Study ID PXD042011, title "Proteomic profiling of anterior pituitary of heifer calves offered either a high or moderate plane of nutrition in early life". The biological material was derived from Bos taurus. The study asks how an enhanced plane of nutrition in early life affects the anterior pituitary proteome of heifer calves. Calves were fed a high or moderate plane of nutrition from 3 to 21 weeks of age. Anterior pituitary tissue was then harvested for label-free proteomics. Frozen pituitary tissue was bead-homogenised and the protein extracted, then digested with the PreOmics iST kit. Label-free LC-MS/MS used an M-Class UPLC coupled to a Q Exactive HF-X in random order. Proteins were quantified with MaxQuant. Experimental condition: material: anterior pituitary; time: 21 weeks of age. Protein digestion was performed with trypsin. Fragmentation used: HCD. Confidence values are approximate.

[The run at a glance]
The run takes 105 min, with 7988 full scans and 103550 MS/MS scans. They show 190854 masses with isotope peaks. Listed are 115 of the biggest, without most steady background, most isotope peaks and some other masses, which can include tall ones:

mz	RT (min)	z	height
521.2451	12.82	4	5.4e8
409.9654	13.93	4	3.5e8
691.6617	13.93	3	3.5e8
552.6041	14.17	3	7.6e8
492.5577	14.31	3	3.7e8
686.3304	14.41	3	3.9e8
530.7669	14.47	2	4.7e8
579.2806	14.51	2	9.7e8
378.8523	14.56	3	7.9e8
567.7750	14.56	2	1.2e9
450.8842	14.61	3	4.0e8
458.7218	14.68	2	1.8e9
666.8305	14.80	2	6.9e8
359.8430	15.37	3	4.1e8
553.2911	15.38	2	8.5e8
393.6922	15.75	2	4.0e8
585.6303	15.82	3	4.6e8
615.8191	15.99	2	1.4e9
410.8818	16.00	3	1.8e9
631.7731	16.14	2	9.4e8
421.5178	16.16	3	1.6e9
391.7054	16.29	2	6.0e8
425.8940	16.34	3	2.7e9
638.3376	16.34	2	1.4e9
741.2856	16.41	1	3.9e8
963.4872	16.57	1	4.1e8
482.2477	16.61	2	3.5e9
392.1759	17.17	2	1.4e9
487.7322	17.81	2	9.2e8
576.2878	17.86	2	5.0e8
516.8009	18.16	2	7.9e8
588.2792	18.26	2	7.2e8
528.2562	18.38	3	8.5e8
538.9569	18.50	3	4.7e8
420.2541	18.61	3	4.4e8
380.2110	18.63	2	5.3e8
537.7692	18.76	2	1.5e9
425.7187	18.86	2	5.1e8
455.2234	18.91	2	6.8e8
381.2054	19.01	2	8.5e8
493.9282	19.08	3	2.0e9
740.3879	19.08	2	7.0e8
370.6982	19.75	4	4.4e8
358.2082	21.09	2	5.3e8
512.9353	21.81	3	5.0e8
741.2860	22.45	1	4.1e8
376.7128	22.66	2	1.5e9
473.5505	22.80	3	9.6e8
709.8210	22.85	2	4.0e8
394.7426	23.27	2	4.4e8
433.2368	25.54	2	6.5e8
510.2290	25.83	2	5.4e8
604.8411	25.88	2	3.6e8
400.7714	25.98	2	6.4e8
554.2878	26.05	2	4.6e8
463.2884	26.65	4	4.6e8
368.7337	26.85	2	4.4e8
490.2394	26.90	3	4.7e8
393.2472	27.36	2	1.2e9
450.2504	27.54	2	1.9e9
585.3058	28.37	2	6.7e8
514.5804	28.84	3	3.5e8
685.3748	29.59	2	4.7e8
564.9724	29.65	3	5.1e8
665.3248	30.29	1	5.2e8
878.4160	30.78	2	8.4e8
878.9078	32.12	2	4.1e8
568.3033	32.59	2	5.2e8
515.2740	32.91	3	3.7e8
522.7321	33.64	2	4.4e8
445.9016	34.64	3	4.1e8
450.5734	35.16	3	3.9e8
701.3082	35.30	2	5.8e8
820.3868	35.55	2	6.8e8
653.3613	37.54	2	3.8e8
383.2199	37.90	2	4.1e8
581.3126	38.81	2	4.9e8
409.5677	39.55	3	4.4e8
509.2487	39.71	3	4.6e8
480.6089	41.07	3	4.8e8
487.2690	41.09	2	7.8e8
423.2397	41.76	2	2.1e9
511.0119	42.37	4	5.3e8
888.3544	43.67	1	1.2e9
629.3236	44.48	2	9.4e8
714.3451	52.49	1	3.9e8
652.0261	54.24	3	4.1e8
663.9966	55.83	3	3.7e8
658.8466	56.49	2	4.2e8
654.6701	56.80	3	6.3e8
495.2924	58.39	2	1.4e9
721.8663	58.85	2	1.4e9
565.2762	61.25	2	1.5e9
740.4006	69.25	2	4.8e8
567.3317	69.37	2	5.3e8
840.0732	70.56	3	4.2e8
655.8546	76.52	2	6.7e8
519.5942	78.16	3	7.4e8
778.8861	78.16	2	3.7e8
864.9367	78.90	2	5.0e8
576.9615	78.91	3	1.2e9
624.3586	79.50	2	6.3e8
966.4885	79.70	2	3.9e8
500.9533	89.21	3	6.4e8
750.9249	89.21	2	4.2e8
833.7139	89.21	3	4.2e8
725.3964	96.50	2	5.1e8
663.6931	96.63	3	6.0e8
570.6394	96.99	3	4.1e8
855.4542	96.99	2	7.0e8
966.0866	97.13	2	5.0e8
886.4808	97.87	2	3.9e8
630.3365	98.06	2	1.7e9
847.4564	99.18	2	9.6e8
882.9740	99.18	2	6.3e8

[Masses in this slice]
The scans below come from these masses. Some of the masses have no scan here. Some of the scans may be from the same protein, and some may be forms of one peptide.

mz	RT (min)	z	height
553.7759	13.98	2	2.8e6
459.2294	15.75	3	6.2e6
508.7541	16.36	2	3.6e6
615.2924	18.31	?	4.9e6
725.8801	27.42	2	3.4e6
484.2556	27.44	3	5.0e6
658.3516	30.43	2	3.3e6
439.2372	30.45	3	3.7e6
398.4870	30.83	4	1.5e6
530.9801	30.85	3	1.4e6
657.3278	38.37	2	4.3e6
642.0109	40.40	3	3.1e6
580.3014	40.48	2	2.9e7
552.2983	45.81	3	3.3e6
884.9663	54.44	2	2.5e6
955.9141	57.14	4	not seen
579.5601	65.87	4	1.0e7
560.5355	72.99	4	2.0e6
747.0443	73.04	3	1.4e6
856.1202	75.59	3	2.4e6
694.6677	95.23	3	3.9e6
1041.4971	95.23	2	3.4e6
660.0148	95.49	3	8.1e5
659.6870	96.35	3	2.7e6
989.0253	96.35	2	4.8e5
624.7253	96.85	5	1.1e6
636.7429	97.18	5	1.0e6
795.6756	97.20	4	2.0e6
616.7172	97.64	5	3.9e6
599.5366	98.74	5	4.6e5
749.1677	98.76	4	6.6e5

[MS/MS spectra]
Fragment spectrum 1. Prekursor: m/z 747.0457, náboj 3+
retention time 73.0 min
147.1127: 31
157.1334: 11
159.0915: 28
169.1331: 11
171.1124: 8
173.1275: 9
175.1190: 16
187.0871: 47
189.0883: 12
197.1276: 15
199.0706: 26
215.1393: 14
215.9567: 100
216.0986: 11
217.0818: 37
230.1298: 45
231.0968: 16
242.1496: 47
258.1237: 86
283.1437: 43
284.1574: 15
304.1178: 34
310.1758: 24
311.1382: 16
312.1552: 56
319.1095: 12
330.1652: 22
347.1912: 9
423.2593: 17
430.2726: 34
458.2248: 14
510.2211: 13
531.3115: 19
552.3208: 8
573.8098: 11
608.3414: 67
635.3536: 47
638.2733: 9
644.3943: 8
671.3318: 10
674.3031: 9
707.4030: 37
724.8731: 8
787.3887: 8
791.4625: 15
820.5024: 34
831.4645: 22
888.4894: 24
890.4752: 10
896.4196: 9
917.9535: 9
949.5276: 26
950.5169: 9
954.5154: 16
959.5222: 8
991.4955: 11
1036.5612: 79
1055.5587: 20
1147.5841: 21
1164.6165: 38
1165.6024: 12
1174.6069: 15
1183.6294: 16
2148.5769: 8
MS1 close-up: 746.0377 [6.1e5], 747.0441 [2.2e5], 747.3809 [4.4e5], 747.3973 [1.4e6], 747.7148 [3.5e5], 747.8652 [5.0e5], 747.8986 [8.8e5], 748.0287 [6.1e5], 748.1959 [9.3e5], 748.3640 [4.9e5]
Likeliest peptide: AWFSWLHHSQAGPVPLSYR [very strong]
From: Mannosyl-oligosaccharide glucosidase (MOGS, A0A3Q1M9D9)
Explained peaks: 175.1190: y1+, 635.3536: y5+, 831.4645: y7+, 888.4894: y8+, 959.5222: y9+, 1174.6069: y11+, 724.8731: y13++, 917.9535: y16++, 991.4955: y17++, 258.1237: b2+, 230.1298: a2+, 159.0915: W immonium

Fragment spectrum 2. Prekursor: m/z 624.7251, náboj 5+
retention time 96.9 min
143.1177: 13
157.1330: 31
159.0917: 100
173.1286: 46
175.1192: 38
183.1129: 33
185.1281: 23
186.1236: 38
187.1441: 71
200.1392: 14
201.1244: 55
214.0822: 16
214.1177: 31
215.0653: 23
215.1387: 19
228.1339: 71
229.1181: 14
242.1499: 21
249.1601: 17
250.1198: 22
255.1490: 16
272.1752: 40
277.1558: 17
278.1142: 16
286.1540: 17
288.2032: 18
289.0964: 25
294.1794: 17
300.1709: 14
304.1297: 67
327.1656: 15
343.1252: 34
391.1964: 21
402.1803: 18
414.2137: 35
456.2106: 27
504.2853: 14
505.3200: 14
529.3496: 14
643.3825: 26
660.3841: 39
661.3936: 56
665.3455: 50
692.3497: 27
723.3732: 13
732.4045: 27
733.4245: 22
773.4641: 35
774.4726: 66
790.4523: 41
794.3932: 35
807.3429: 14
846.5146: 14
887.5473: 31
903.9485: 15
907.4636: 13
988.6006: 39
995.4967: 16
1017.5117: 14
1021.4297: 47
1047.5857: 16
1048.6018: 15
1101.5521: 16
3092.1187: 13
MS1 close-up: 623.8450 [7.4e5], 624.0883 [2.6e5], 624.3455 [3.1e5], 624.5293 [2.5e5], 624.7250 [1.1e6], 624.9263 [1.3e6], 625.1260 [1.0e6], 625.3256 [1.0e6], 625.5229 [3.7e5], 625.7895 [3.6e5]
Likeliest peptide: GAVWLNVNYLALGALHYYGHLEGPHQAR [strong]
From: Mannosyl-oligosaccharide glucosidase (MOGS, A0A3Q1M9D9)
Explained peaks: 175.1192: y1+, 665.3455: y6+, 794.3932: y7+, 907.4636: y8+, 1101.5521: y10+, 995.4967: y18++, 228.1339: b3+, 414.2137: b4+, 1017.5117: b9+, 723.3732: b7-NH3+, 200.1392: a3+, 242.1499: int(ALG), 391.1964: int(NYL), 159.0917: W immonium

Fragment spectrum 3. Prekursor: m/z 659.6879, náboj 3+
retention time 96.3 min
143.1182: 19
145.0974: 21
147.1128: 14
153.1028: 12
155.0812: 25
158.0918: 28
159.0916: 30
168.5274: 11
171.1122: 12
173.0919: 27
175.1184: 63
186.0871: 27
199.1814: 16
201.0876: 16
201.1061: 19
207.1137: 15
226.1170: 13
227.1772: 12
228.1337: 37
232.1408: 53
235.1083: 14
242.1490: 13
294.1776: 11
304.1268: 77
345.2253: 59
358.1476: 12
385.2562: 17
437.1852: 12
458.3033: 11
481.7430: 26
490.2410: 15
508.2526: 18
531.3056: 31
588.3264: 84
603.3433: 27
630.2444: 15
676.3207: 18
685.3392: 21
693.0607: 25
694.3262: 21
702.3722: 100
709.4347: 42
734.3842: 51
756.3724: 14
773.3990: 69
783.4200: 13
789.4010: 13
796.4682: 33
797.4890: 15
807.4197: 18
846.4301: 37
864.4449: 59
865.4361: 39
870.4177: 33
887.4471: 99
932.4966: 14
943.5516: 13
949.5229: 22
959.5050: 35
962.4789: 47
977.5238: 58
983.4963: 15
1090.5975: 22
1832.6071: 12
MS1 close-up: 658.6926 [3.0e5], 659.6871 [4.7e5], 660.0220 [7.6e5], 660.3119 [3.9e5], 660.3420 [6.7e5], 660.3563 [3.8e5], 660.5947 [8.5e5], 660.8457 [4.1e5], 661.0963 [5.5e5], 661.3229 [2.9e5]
Likeliest peptide: EAIGHWLGLLNANGWIGR [very strong]
From: Mannosyl-oligosaccharide glucosidase (MOGS, A0A3Q1M9D9)
Explained peaks: 175.1184: y1+, 232.1408: y2+, 345.2253: y3+, 531.3056: y4+, 588.3264: y5+, 702.3722: y6+, 773.3990: y7+, 887.4471: y8+, 201.0876: b2+, 508.2526: b5+, 694.3262: b6+, 807.4197: b7+, 864.4449: b8+, 977.5238: b9+, 1090.5975: b10+, 158.0918: y1-NH3+, 685.3392: y6-NH3+, 756.3724: y7-NH3+, 870.4177: y8-NH3+, 983.4963: y9-NH3+, 490.2410: b5-H2O+, 676.3207: b6-H2O+, 789.4010: b7-H2O+, 846.4301: b8-H2O+, 959.5050: b9-H2O+, 173.0919: a2+, 949.5229: a9+, 143.1182: int(IG-CO), 171.1122: int(IG), 186.0871: int(NA), 199.1814: int(LL-CO), 227.1772: int(LL), 228.1337: int(LN), 242.1490: int(AIG), 159.0916: W immonium

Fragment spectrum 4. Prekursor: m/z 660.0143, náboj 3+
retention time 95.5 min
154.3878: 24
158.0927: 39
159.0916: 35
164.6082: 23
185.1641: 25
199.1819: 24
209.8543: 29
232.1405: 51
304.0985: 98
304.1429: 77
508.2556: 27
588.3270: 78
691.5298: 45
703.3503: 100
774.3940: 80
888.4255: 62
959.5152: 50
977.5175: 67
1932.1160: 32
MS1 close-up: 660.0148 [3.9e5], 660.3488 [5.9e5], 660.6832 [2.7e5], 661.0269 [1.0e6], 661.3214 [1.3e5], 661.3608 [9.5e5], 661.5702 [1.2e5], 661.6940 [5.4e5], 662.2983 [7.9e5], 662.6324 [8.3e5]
Against scan 3, this peptide measures about 0.98 Da heavier. Shared peaks include that scan's b5+, b9+, y2+ and y5+. Shifted by that mass: that scan's y6+ to 703.3503, y7+ to 774.3940, y8+ to 888.4255.
Likeliest peptide: EAIGHWLGLLNAN[Deamidated]GWIGR [strong]
From: Mannosyl-oligosaccharide glucosidase (MOGS, A0A3Q1M9D9)
Explained peaks: 232.1405: y2+, 588.3270: y5+, 703.3503: y6+, 774.3940: y7+, 888.4255: y8+, 508.2556: b5+, 977.5175: b9+, 158.0927: y1-NH3+, 959.5152: b9-H2O+, 159.0916: W immonium

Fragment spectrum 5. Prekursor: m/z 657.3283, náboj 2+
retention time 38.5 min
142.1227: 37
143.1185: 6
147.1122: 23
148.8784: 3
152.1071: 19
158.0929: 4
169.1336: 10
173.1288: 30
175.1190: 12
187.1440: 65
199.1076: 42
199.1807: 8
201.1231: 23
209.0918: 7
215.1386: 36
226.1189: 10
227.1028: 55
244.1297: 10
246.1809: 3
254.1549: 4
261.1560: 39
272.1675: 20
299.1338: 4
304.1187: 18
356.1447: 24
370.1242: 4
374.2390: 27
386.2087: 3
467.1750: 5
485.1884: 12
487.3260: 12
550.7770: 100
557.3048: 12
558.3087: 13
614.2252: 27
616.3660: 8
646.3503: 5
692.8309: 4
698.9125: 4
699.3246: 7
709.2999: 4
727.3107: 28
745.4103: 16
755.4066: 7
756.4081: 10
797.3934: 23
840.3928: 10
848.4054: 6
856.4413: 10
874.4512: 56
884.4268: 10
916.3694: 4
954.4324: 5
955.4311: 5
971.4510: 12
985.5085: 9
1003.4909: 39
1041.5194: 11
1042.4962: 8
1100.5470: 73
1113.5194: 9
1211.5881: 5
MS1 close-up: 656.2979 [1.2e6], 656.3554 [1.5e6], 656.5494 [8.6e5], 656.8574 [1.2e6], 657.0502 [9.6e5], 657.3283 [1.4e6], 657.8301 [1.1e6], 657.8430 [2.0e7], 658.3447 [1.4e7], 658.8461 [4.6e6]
Likeliest peptide: SLAASSPFYSQR [strong]
From: Mannosyl-oligosaccharide glucosidase (MOGS, A0A3Q1M9D9)
Explained peaks: 175.1190: y1+, 797.3934: y6+, 884.4268: y7+, 971.4510: y8+, 1042.4962: y9+, 1113.5194: y10+, 201.1231: b2+, 158.0929: y1-NH3+, 954.4324: y8-NH3+, 173.1288: a2+, 955.4311: y8-NH3+ isotope

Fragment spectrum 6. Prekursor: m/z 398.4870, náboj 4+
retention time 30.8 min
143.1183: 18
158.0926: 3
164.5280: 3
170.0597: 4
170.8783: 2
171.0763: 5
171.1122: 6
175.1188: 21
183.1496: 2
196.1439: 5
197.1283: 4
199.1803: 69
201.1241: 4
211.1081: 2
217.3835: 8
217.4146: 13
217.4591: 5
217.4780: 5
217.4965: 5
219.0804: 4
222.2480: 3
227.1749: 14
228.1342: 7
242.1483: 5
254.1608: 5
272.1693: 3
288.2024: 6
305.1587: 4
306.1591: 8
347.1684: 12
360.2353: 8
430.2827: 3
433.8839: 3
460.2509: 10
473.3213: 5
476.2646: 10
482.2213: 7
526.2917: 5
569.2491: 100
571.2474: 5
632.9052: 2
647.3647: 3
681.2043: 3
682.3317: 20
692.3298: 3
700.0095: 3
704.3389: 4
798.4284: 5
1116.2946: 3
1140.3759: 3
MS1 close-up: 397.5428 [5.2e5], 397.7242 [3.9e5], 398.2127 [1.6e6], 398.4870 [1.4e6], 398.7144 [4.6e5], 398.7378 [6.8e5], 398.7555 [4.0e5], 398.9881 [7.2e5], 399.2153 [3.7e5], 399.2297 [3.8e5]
Likeliest peptide: AVQLKPRPPQGLMR [strong]
From: Mannosyl-oligosaccharide glucosidase (MOGS, A0A3Q1M9D9)
Explained peaks: 175.1188: y1+, 306.1591: y2+, 476.2646: y4+, 798.4284: y7+, 526.2917: y9++, 171.1122: b2+, 158.0926: y1-NH3+, 143.1183: a2+

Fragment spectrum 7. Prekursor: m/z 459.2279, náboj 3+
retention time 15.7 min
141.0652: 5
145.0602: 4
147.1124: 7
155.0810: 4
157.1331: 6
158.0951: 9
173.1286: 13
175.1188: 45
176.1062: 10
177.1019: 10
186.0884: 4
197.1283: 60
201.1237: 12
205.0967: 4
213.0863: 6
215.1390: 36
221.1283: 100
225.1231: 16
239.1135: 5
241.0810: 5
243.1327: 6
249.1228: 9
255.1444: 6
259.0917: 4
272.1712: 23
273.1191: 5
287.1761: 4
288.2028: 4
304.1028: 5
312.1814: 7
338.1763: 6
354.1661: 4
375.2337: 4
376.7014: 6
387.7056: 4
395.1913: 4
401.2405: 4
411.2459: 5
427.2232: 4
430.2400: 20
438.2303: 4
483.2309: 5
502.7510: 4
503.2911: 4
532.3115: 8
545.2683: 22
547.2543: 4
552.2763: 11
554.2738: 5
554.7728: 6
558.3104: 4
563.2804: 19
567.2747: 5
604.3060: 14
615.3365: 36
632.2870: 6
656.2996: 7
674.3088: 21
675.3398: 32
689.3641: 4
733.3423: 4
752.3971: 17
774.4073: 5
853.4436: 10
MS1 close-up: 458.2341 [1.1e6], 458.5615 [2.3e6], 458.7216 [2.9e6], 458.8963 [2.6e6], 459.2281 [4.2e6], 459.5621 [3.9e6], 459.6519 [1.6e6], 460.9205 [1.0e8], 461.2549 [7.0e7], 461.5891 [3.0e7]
Likeliest peptide: ELEETVAGERDK [very strong]
From: Lamin-B2 (LMNB2, F1MJI7)
Explained peaks: 147.1124: y1+, 604.3060: y5+, 675.3398: y6+, 338.1763: y6++, 774.4073: y7+, 387.7056: y7++, 438.2303: y8++, 502.7510: y9++, 567.2747: y10++, 243.1327: b2+, 225.1231: b2-H2O+, 354.1661: b3-H2O+, 215.1390: a2+

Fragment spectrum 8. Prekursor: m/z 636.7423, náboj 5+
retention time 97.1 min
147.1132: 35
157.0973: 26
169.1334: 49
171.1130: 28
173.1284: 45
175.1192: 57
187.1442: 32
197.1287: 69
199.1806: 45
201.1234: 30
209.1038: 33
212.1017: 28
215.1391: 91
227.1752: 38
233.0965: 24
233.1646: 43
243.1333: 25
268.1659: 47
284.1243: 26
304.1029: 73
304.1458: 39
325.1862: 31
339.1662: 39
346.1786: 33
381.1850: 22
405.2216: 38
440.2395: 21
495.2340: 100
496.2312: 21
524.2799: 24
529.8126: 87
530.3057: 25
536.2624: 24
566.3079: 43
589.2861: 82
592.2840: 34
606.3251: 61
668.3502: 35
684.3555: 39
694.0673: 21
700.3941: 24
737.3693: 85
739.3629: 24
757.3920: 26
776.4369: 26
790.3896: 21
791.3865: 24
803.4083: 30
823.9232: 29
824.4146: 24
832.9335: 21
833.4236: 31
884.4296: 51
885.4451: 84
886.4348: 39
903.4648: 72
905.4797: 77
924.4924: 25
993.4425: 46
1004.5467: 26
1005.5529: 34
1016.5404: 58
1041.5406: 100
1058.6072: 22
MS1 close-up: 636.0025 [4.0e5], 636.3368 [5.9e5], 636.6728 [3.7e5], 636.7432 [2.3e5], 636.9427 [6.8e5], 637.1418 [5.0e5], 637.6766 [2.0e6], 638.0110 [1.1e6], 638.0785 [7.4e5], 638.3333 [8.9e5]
Likeliest peptide: TAHANPPTLLLPVAHMLDGGDPADLAFLRR [strong]
From: Mannosyl-oligosaccharide glucosidase (MOGS, A0A3Q1M9D9)
Explained peaks: 175.1192: y1+, 1058.6072: y9+, 529.8126: y9++, 823.9232: y15++, 684.3555: y19+++, 381.1850: b4+, 495.2340: b5+, 592.2840: b6+, 790.3896: b8+, 903.4648: b9+, 1016.5404: b10+, 885.4451: b9-H2O+, 886.4348: b9-NH3+, 268.1659: int(PVA), 284.1243: int(DPA), 405.2216: int(PVAH), 536.2624: int(PVAHM)

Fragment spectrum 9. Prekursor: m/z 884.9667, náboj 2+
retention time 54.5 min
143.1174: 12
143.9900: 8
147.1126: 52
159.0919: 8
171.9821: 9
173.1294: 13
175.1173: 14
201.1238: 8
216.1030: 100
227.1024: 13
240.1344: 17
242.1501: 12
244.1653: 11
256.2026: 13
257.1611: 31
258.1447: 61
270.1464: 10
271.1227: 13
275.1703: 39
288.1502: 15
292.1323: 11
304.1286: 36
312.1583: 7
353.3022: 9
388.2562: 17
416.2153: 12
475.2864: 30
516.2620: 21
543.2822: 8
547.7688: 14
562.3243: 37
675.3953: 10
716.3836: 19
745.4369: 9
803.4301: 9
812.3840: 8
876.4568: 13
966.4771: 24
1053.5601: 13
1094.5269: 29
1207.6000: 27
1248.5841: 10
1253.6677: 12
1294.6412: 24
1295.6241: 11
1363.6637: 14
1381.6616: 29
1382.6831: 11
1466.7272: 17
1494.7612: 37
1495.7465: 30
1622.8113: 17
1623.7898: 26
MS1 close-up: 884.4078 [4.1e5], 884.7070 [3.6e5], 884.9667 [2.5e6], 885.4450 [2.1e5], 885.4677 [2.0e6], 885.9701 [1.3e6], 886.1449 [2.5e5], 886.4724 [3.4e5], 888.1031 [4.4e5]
Likeliest peptide: MRVESLSYQLSSLQK [very strong]
From: Lamin-B2 (LMNB2, F1MJI7)
Explained peaks: 147.1126: y1+, 275.1703: y2+, 388.2562: y3+, 475.2864: y4+, 562.3243: y5+, 675.3953: y6+, 1053.5601: y9+, 1253.6677: y11+, 288.1502: b2+, 516.2620: b4+, 716.3836: b6+, 966.4771: b8+, 1094.5269: b9+, 547.7688: b9++, 1207.6000: b10+, 1294.6412: b11+, 1381.6616: b12+, 1494.7612: b13+, 1622.8113: b14+, 257.1611: y2-H2O+, 258.1447: y2-NH3+, 271.1227: b2-NH3+, 1363.6637: b12-H2O+, 876.4568: prec-NH3++, 173.1294: int(SL-CO), 201.1238: int(SL), 242.1501: int(QL), 416.2153: int(QLSS)

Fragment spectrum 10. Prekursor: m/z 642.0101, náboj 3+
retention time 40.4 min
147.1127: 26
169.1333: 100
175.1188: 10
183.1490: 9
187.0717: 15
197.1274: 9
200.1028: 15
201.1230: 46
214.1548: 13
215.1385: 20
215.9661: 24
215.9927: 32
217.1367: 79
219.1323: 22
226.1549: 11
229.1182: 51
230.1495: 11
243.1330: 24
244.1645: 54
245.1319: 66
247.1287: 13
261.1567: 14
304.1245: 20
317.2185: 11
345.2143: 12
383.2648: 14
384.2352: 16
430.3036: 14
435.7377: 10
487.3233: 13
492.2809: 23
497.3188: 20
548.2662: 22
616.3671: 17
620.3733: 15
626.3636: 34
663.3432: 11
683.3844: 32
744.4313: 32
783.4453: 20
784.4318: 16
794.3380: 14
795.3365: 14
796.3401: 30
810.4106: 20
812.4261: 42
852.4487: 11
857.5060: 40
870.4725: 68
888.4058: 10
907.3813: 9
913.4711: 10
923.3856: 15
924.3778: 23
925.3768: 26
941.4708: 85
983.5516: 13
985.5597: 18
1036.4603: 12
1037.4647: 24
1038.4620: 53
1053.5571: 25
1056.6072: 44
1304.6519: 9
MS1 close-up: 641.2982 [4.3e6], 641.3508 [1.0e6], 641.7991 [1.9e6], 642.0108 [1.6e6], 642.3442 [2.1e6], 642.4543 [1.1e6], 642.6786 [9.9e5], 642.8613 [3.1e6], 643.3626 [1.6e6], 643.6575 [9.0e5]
Likeliest peptide: RQVLEGEEISYKFTPK [very strong]
From: Lamin-B2 (LMNB2, F1MJI7)
Explained peaks: 147.1127: y1+, 244.1645: y2+, 345.2143: y3+, 492.2809: y4+, 620.3733: y5+, 783.4453: y6+, 870.4725: y7+, 435.7377: y7++, 983.5516: y8+, 384.2352: b3+, 497.3188: b4+, 626.3636: b5+, 683.3844: b6+, 812.4261: b7+, 941.4708: b8+, 1304.6519: b11+, 226.1549: y2-H2O+, 852.4487: y7-H2O+, 784.4318: a7+, 913.4711: a8+
Another precursor seems to contribute: VEAQLQELQVK, 2+, precursor 642.86. Ions: 229.1182: b2+, 487.3233: y4+, 616.3671: y5+, 857.5060: y7+, 1056.6072: y9+

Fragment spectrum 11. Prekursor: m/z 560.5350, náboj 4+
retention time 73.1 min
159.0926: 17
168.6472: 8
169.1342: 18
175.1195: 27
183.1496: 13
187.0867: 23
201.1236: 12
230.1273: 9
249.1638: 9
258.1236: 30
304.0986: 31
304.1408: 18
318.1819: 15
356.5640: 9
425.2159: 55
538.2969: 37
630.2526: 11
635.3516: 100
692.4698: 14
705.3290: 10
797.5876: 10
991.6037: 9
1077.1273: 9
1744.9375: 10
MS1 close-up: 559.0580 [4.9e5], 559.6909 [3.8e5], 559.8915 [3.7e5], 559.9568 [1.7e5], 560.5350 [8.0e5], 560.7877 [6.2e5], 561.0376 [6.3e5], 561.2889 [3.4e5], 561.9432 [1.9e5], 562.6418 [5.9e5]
Same neutral mass as scan 1, at another charge and at about the same time. Recurring here: that scan's b2+, y1+ and y5+.
Likeliest peptide: AWFSWLHHSQAGPVPLSYR [strong]
From: Mannosyl-oligosaccharide glucosidase (MOGS, A0A3Q1M9D9)
Explained peaks: 175.1195: y1+, 425.2159: y3+, 538.2969: y4+, 635.3516: y5+, 318.1819: y5++, 258.1236: b2+, 230.1273: a2+, 201.1236: int(LS), 159.0926: W immonium

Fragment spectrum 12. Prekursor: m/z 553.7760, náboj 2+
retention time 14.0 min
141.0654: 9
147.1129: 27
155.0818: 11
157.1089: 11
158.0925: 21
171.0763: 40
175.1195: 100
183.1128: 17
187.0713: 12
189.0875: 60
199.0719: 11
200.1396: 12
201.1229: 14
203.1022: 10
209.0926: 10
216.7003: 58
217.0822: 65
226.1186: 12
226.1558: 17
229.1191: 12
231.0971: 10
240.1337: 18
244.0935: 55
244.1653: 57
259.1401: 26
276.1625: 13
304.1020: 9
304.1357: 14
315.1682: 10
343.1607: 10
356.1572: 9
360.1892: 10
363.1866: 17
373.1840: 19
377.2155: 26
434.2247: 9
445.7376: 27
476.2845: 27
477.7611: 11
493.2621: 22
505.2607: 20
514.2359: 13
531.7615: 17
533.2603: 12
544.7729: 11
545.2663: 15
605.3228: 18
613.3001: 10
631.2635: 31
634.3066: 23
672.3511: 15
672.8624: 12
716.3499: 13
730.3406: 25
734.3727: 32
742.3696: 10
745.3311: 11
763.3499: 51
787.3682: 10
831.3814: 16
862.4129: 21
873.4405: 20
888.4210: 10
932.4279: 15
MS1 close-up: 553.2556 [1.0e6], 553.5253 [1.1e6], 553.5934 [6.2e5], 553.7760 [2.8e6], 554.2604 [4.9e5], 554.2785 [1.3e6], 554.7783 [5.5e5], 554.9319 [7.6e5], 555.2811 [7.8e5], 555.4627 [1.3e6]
Likeliest peptide: SEREEVTTR [very strong]
From: Lamin-B2 (LMNB2, F1MJI7)
Explained peaks: 175.1195: y1+, 276.1625: y2+, 377.2155: y3+, 476.2845: y4+, 605.3228: y5+, 734.3727: y6+, 445.7376: y7++, 217.0822: b2+, 373.1840: b3+, 631.2635: b5+, 730.3406: b6+, 831.3814: b7+, 932.4279: b8+, 157.1089: y1-H2O+, 158.0925: y1-NH3+, 259.1401: y2-NH3+, 360.1892: y3-NH3+, 716.3499: y6-H2O+, 873.4405: y7-NH3+, 199.0719: b2-H2O+, 356.1572: b3-NH3+, 189.0875: a2+, 544.7729: prec-H2O++, 545.2663: prec-NH3++, 183.1128: int(VT-H2O), 201.1229: int(VT), 203.1022: int(TT), 229.1191: int(EV)

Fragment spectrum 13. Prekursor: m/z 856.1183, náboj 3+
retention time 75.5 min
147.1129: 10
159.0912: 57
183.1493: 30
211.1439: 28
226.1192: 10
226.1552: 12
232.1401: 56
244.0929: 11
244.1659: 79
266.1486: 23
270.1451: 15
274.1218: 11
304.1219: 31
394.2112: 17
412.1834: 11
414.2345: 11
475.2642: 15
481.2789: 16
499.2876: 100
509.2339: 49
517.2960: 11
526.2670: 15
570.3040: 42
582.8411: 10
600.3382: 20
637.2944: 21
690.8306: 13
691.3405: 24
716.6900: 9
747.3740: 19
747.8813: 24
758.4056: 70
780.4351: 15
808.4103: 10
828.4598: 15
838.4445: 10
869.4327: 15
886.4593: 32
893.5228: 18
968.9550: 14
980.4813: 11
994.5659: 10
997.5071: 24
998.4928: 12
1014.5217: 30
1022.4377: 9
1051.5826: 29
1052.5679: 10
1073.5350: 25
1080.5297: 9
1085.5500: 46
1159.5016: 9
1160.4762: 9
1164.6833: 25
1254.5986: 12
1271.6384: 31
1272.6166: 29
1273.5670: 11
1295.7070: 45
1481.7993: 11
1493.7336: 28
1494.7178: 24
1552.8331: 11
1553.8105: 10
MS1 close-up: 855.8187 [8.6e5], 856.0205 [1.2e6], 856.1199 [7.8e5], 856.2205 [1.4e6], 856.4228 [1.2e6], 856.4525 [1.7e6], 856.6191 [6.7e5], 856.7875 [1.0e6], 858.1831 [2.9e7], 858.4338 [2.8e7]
Likeliest peptide: TRSPQPLLTGLMWAQQGTTPGTPK [very strong]
From: Mannosyl-oligosaccharide glucosidase (MOGS, A0A3Q1M9D9)
Explained peaks: 147.1129: y1+, 244.1659: y2+, 499.2876: y5+, 600.3382: y6+, 758.4056: y8+, 886.4593: y9+, 1014.5217: y10+, 1085.5500: y11+, 1271.6384: y12+, 570.3040: b5+, 780.4351: b7+, 893.5228: b8+, 994.5659: b9+, 1051.5826: b10+, 1164.6833: b11+, 582.8411: b11++, 1295.7070: b12+, 1481.7993: b13+, 1552.8331: b14+, 226.1552: y2-H2O+, 481.2789: y5-H2O+, 869.4327: y9-NH3+, 997.5071: y10-NH3+, 1254.5986: y12-NH3+, 517.2960: b10-H2O++, 183.1493: int(PL-CO), 211.1439: int(PL), 226.1192: int(PQ), 159.0912: W immonium

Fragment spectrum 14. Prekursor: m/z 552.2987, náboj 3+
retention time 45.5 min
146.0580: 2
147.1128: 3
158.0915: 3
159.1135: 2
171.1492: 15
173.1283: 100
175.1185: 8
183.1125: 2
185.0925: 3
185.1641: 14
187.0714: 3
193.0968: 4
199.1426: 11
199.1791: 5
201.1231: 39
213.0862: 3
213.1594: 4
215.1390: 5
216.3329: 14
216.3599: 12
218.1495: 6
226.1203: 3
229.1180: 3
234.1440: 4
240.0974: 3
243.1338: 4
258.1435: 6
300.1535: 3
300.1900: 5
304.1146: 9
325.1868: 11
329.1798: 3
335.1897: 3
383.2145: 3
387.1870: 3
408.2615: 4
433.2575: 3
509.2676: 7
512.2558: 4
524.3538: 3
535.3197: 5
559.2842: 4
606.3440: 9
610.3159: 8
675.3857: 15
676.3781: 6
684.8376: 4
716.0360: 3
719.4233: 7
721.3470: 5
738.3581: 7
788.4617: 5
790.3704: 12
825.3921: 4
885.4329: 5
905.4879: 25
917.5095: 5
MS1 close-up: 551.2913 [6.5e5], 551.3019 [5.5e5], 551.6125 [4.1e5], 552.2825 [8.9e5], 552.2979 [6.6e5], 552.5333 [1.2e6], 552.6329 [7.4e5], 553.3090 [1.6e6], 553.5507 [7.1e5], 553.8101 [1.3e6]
Likeliest peptide: LYRLELEQTYQAK [very strong]
From: Lamin-B2 (LMNB2, F1MJI7)
Explained peaks: 147.1128: y1+, 218.1495: y2+, 509.2676: y4+, 610.3159: y5+, 433.2575: b3+, 675.3857: b5+, 788.4617: b6+, 917.5095: b7+, 201.1231: y2-NH3+, 329.1798: y3-NH3+, 721.3470: y6-NH3+

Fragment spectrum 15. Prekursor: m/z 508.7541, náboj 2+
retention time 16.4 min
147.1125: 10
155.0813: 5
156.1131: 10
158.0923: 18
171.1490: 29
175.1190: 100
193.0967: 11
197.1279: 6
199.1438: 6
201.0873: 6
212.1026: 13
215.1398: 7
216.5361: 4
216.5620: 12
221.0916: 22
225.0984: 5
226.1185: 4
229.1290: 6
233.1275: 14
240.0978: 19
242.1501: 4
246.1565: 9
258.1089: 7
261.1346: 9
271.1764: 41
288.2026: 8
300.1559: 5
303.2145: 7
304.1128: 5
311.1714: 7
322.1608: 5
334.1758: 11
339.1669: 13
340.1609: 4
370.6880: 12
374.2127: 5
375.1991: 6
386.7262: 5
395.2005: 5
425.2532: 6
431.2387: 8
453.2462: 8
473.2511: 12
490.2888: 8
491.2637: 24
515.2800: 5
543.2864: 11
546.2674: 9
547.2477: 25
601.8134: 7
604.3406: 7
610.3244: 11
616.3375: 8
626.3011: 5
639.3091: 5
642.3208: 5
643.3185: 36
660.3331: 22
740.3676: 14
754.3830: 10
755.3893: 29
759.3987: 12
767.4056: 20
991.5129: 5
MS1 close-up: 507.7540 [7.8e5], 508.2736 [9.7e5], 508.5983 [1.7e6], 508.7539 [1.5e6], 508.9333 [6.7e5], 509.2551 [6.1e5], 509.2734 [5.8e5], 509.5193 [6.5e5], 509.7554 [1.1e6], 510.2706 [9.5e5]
Likeliest peptide: EQVLGDEAR [very strong]
From: Mannosyl-oligosaccharide glucosidase (MOGS, A0A3Q1M9D9)
Explained peaks: 175.1190: y1+, 246.1565: y2+, 375.1991: y3+, 547.2477: y5+, 660.3331: y6+, 759.3987: y7+, 258.1089: b2+, 158.0923: y1-NH3+, 229.1290: y2-NH3+, 240.0978: b2-H2O+, 339.1669: b3-H2O+

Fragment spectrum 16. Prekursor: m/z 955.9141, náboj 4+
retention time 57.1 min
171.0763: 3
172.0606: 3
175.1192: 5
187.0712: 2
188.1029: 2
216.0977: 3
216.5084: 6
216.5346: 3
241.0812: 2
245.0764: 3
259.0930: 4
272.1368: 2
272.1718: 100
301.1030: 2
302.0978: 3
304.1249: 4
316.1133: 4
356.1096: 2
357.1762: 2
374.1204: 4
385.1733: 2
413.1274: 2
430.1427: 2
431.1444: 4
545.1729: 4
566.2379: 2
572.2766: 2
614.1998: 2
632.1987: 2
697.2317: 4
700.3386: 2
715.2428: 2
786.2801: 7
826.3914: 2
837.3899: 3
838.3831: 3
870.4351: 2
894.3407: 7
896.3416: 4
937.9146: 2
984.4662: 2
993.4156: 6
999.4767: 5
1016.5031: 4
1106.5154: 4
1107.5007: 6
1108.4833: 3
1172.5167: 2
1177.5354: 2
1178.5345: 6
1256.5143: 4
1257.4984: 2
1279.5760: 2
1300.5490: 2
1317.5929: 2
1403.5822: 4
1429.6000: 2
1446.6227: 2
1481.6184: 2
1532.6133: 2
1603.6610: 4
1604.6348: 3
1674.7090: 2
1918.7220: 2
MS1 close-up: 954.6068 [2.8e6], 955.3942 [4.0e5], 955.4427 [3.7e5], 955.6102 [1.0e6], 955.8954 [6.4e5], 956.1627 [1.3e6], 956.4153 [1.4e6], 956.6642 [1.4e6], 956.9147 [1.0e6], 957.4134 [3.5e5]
Likeliest peptide: QSSVVRETENGEEGEDEAAEFGEEDLFHQQGDPR [strong]
From: Lamin-B2 (LMNB2, F1MJI7)
Explained peaks: 175.1192: y1+, 272.1718: y2+, 572.2766: y5+, 700.3386: y6+, 837.3899: y7+, 984.4662: y8+, 937.9146: y16++, 216.0977: b2+, 1016.5031: b9+, 385.1733: b4-NH3+, 870.4351: b8-NH3+, 999.4767: b9-NH3+, 188.1029: a2+, 187.0712: int(GE), 241.0812: int(EE-H2O), 245.0764: int(ED), 259.0930: int(EE), 302.0978: int(GED), 316.1133: int(GEE), 356.1096: int(EDE-H2O), 374.1204: int(EDE), 431.1444: int(EGED)

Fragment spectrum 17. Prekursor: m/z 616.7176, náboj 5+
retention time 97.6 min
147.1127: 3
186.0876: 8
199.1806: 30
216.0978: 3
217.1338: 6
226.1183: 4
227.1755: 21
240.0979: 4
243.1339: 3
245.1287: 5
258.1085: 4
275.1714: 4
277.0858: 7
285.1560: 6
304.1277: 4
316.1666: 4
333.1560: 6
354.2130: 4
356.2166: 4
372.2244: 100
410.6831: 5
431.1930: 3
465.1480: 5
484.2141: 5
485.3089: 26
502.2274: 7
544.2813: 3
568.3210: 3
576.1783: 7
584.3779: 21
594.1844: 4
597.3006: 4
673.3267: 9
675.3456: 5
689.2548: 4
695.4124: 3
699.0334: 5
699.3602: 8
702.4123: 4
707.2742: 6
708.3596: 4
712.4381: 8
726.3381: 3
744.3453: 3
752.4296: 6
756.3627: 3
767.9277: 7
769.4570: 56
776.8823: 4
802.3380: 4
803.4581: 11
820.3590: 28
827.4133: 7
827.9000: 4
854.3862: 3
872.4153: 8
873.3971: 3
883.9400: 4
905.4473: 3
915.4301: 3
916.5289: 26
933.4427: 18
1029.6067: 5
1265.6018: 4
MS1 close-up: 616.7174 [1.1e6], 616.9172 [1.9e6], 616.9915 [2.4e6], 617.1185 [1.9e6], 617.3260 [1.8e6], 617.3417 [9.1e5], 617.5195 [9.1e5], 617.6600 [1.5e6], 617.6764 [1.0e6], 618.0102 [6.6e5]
Likeliest peptide: TGGSQALEQLAGSLLTHALESHAEAFRER [strong]
From: Mannosyl-oligosaccharide glucosidase (MOGS, A0A3Q1M9D9)
Explained peaks: 708.3596: y12++, 776.8823: y13++, 827.4133: y14++, 883.9400: y15++, 675.3456: y18+++, 699.0334: y19+++, 216.0978: b3+, 431.1930: b5+, 502.2274: b6+, 744.3453: b8+, 872.4153: b9+, 699.3602: y12-H2O++, 484.2141: b6-H2O+, 597.3006: b7-H2O+, 726.3381: b8-H2O+, 854.3862: b9-H2O+
Another precursor seems to contribute: LLEGMEM[Oxidation]IFGQVIPGAK, 3+, precursor 616.99. Ions: 147.1127: y1+, 227.1755: b2+, 275.1714: y3+, 356.2166: b3+, 372.2244: y4+, 485.3089: y5+, 544.2813: b5+, 584.3779: y6+, 673.3267: b6+, 712.4381: y7+, 769.4570: y8+, 820.3590: b7+, 916.5289: y9+, 933.4427: b8+, 1029.6067: y10+, 1265.6018: b11+

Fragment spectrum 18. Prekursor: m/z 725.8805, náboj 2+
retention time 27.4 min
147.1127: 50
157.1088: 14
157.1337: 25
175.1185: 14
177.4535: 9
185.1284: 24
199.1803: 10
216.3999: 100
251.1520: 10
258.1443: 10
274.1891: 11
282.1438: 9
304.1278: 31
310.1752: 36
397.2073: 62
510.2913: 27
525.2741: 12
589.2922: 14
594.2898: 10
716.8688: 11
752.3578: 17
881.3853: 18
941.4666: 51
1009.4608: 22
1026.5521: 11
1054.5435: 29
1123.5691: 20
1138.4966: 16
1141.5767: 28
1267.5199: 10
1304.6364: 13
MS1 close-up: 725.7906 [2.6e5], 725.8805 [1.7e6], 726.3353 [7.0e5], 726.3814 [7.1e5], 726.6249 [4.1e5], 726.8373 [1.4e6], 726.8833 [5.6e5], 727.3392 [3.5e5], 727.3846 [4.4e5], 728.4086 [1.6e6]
Against scan 10, the neutral mass is about 473.26 Da lighter. Recurring here: scan 10's b8+, b11+ and y1+. Moved by the same mass: that scan's y6+ to 310.1752 (y2+ here), y7+ to 397.2073 (y3+ here), y8+ to 510.2913 (y4+ here).
Likeliest peptide: RQVLEGEEISYK [strong]
From: Lamin-B2 (LMNB2, F1MJI7)
Explained peaks: 147.1127: y1+, 310.1752: y2+, 397.2073: y3+, 510.2913: y4+, 941.4666: b8+, 1054.5435: b9+, 1141.5767: b10+, 1304.6364: b11+, 1123.5691: b10-H2O+, 1026.5521: a9+, 716.8688: prec-H2O++
Another precursor seems to contribute: ALEEGAEYGEEVR, 2+, precursor 726.34. Ions: 175.1185: y1+, 185.1284: b2+, 274.1891: y2+, 589.2922: y5+, 752.3578: y6+, 1009.4608: y9+, 1138.4966: y10+

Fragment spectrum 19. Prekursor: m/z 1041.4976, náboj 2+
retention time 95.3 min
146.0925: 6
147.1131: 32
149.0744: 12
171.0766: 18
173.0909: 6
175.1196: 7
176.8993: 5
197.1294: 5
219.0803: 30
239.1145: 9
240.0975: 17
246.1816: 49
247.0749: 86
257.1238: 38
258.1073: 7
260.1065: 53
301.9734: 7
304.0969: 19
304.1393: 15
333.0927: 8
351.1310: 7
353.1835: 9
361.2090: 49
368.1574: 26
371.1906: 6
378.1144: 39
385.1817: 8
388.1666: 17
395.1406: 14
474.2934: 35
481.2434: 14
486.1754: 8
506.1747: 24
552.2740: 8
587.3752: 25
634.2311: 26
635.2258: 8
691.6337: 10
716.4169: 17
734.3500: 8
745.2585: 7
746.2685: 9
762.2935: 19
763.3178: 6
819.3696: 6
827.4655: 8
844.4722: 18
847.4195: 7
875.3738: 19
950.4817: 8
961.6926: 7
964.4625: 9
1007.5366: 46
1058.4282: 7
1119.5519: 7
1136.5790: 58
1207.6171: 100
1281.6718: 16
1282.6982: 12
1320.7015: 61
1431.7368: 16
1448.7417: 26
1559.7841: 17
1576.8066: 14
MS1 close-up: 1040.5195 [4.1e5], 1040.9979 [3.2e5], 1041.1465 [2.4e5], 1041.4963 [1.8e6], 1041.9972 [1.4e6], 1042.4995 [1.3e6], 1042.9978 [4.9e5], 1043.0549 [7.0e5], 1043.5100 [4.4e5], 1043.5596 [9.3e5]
Likeliest peptide: DMMQQQLAEYQELLDVK [very strong]
From: Lamin-B2 (LMNB2, F1MJI7)
Explained peaks: 147.1131: y1+, 246.1816: y2+, 361.2090: y3+, 474.2934: y4+, 587.3752: y5+, 716.4169: y6+, 844.4722: y7+, 1007.5366: y8+, 1136.5790: y9+, 1207.6171: y10+, 1320.7015: y11+, 1448.7417: y12+, 1576.8066: y13+, 247.0749: b2+, 378.1144: b3+, 506.1747: b4+, 634.2311: b5+, 762.2935: b6+, 875.3738: b7+, 1119.5519: y9-NH3+, 1431.7368: y12-NH3+, 1559.7841: y13-NH3+, 745.2585: b6-NH3+, 1058.4282: b9-NH3+, 219.0803: a2+, 240.0975: int(QE-H2O), 257.1238: int(QQ), 258.1073: int(QE), 260.1065: int(MQ), 353.1835: int(QEL-H2O), 371.1906: int(QEL), 385.1817: int(QQQ), 388.1666: int(MQQ)

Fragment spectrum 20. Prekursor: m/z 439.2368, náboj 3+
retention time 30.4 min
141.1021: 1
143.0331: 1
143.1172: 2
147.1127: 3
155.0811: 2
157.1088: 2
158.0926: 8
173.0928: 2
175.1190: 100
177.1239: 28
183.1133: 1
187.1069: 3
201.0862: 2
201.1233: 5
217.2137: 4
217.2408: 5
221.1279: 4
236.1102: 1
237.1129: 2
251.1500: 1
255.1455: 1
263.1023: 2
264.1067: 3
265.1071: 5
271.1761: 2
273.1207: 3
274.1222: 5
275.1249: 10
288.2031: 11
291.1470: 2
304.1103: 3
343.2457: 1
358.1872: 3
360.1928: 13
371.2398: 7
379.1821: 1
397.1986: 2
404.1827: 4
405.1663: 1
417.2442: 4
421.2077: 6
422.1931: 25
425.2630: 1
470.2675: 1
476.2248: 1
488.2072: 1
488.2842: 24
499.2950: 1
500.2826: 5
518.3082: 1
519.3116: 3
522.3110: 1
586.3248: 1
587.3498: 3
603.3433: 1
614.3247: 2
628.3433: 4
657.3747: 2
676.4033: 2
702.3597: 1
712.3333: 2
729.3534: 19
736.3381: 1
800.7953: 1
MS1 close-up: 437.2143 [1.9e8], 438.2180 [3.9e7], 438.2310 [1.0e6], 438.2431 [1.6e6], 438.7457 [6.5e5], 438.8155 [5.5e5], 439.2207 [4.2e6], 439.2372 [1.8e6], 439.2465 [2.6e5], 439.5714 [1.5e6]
Likeliest peptide: RTLENDVAELR [very strong]
From: Lamin-B2 (LMNB2, F1MJI7)
Explained peaks: 175.1190: y1+, 288.2031: y2+, 417.2442: y3+, 488.2842: y4+, 587.3498: y5+, 371.2398: b3+, 500.2826: b4+, 614.3247: b5+, 729.3534: b6+, 157.1088: y1-H2O+, 158.0926: y1-NH3+, 271.1761: y2-NH3+, 470.2675: y4-H2O+, 343.2457: a3+, 173.0928: int(AE-CO), 201.0862: int(AE)

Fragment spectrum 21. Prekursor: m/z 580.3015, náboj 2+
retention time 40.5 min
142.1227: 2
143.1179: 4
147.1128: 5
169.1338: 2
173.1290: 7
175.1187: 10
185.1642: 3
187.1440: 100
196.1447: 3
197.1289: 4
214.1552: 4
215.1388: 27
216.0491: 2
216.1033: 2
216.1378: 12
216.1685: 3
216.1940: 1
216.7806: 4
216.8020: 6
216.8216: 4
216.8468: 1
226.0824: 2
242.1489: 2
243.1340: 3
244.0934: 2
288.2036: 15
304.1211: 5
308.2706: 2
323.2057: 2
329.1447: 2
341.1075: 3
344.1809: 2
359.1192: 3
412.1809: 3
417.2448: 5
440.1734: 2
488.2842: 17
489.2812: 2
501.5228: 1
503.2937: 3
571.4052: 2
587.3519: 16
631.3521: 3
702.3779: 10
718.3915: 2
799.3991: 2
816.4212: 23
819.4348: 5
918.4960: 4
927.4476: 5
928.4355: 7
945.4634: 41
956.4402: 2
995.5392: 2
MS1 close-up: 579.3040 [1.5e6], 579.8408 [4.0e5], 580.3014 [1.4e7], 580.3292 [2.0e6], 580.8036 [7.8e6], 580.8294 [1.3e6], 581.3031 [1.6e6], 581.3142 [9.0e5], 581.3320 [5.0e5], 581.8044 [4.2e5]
Against scan 20, the neutral mass is about 156.10 Da lighter. The peaks in common include scan 20's y1+, y2+, y3+, y4+ and y5+. Shifted by that mass: scan 20's b3+ to 215.1388 (b2+ here), b4+ to 344.1809 (b3+ here).
Likeliest peptide: TLENDVAELR [very strong]
From: Lamin-B2 (LMNB2, F1MJI7)
Explained peaks: 175.1187: y1+, 288.2036: y2+, 417.2448: y3+, 488.2842: y4+, 587.3519: y5+, 702.3779: y6+, 816.4212: y7+, 945.4634: y8+, 215.1388: b2+, 344.1809: b3+, 799.3991: y7-NH3+, 927.4476: y8-H2O+, 928.4355: y8-NH3+, 197.1289: b2-H2O+, 187.1440: a2+, 226.0824: int(EN-H2O), 243.1340: int(LE), 244.0934: int(EN), 329.1447: int(NDV), 341.1075: int(END-H2O), 359.1192: int(END)

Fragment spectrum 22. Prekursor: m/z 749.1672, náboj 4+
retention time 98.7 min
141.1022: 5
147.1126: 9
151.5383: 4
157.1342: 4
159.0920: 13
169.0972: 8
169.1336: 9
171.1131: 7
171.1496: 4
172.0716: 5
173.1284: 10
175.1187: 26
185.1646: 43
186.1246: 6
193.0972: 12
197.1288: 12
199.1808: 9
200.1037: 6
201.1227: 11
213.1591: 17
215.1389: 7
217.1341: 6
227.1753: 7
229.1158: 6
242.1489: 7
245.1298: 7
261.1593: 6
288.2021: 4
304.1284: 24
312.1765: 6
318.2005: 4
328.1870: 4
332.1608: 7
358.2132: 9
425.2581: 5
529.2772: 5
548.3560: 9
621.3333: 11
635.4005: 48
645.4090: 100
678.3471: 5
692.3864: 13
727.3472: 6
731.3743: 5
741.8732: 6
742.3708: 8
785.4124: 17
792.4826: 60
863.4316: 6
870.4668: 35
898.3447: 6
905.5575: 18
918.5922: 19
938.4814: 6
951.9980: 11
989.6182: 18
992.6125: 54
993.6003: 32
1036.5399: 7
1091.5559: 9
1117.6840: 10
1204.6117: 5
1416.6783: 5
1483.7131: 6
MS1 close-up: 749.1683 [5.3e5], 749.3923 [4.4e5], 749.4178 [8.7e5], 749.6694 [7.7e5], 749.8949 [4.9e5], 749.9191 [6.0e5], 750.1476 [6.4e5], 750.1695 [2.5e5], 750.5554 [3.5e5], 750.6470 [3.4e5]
Likeliest peptide: VVGRPHPHLQYVDALGYVSLFPFLLR [strong]
From: Mannosyl-oligosaccharide glucosidase (MOGS, A0A3Q1M9D9)
Explained peaks: 175.1187: y1+, 288.2021: y2+, 548.3560: y4+, 645.4090: y5+, 792.4826: y6+, 905.5575: y7+, 692.3864: b12++, 785.4124: b14++, 870.4668: b16++, 951.9980: b17++, 1036.5399: b19-NH3++, 171.1496: a2+, 171.1131: int(LG), 173.1284: int(SL-CO), 199.1808: int(LL-CO), 201.1227: int(SL), 217.1341: int(FP-CO), 227.1753: int(LL), 242.1489: int(LQ), 245.1298: int(FP), 261.1593: int(LF), 358.2132: int(LFP)

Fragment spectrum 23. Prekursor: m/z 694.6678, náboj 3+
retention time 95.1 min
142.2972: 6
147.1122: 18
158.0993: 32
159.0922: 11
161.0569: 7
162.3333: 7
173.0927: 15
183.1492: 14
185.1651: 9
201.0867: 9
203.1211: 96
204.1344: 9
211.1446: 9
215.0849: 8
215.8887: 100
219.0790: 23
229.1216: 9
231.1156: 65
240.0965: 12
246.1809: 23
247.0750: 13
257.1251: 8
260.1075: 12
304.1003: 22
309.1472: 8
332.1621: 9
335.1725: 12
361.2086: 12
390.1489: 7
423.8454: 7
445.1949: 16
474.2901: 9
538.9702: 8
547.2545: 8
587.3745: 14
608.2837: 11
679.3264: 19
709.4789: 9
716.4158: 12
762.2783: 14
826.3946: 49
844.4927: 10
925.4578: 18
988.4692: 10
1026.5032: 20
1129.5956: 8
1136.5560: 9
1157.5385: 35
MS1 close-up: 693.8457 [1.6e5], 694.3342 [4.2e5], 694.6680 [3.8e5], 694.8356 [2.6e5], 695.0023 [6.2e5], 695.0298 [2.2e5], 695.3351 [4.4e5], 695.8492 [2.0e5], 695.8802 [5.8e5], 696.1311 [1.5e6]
Same neutral mass as scan 19, at another charge and at about the same time. Shared peaks include that scan's b2+, y1+, y2+, y3+, y4+, y5+ and y6+.
Likeliest peptide: DMMQQQLAEYQELLDVK [very strong]
From: Lamin-B2 (LMNB2, F1MJI7)
Explained peaks: 147.1122: y1+, 246.1809: y2+, 361.2086: y3+, 474.2901: y4+, 587.3745: y5+, 716.4158: y6+, 247.0750: b2+, 219.0790: a2+

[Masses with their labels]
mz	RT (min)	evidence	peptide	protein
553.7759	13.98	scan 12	SEREEVTTR	LMNB2
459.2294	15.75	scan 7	ELEETVAGERDK	LMNB2
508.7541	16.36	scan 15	EQVLGDEAR	MOGS
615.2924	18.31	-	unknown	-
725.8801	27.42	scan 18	RQVLEGEEISYK	LMNB2
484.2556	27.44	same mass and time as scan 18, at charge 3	RQVLEGEEISYK	LMNB2
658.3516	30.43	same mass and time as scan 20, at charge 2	RTLENDVAELR	LMNB2
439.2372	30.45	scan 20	RTLENDVAELR	LMNB2
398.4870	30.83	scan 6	AVQLKPRPPQGLMR	MOGS
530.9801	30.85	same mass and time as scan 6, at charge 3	AVQLKPRPPQGLMR	MOGS
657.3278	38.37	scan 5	SLAASSPFYSQR	MOGS
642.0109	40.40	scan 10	RQVLEGEEISYKFTPK	LMNB2
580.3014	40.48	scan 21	TLENDVAELR	LMNB2
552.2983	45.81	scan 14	LYRLELEQTYQAK	LMNB2
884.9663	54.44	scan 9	MRVESLSYQLSSLQK	LMNB2
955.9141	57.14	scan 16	QSSVVRETENGEEGEDEAAEFGEEDLFHQQGDPR	LMNB2
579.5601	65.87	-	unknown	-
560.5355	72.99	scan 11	AWFSWLHHSQAGPVPLSYR	MOGS
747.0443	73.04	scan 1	AWFSWLHHSQAGPVPLSYR	MOGS
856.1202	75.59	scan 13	TRSPQPLLTGLMWAQQGTTPGTPK	MOGS
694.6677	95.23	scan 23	DMMQQQLAEYQELLDVK	LMNB2
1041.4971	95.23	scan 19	DMMQQQLAEYQELLDVK	LMNB2
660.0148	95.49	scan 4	EAIGHWLGLLNAN[Deamidated]GWIGR	MOGS
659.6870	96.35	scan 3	EAIGHWLGLLNANGWIGR	MOGS
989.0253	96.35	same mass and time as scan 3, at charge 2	EAIGHWLGLLNANGWIGR	MOGS
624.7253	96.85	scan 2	GAVWLNVNYLALGALHYYGHLEGPHQAR	MOGS
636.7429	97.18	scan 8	TAHANPPTLLLPVAHMLDGGDPADLAFLRR	MOGS
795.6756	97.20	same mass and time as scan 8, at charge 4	TAHANPPTLLLPVAHMLDGGDPADLAFLRR	MOGS
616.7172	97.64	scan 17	TGGSQALEQLAGSLLTHALESHAEAFRER	MOGS
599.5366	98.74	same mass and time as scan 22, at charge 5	VVGRPHPHLQYVDALGYVSLFPFLLR	MOGS
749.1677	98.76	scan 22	VVGRPHPHLQYVDALGYVSLFPFLLR	MOGS

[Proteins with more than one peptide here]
- Scans 1, 2, 3, 4, 5, 6, 8, 11, 13, 15, 17 and 22: 10 peptides of Mannosyl-oligosaccharide glucosidase (MOGS, A0A3Q1M9D9). These scans cover residues 109-132, 345-373, 471-497, 509-538, 545-563, 663-702, 732-743 and 754-781 of its 839 residues.
- Scans 7, 9, 10, 12, 14, 16, 18, 19, 20, 21 and 23: 10 peptides of Lamin-B2 (LMNB2, F1MJI7). These scans cover residues 83-91, 175-185, 277-289, 316-330, 341-352, 369-385, 512-527 and 586-619 of its 628 residues.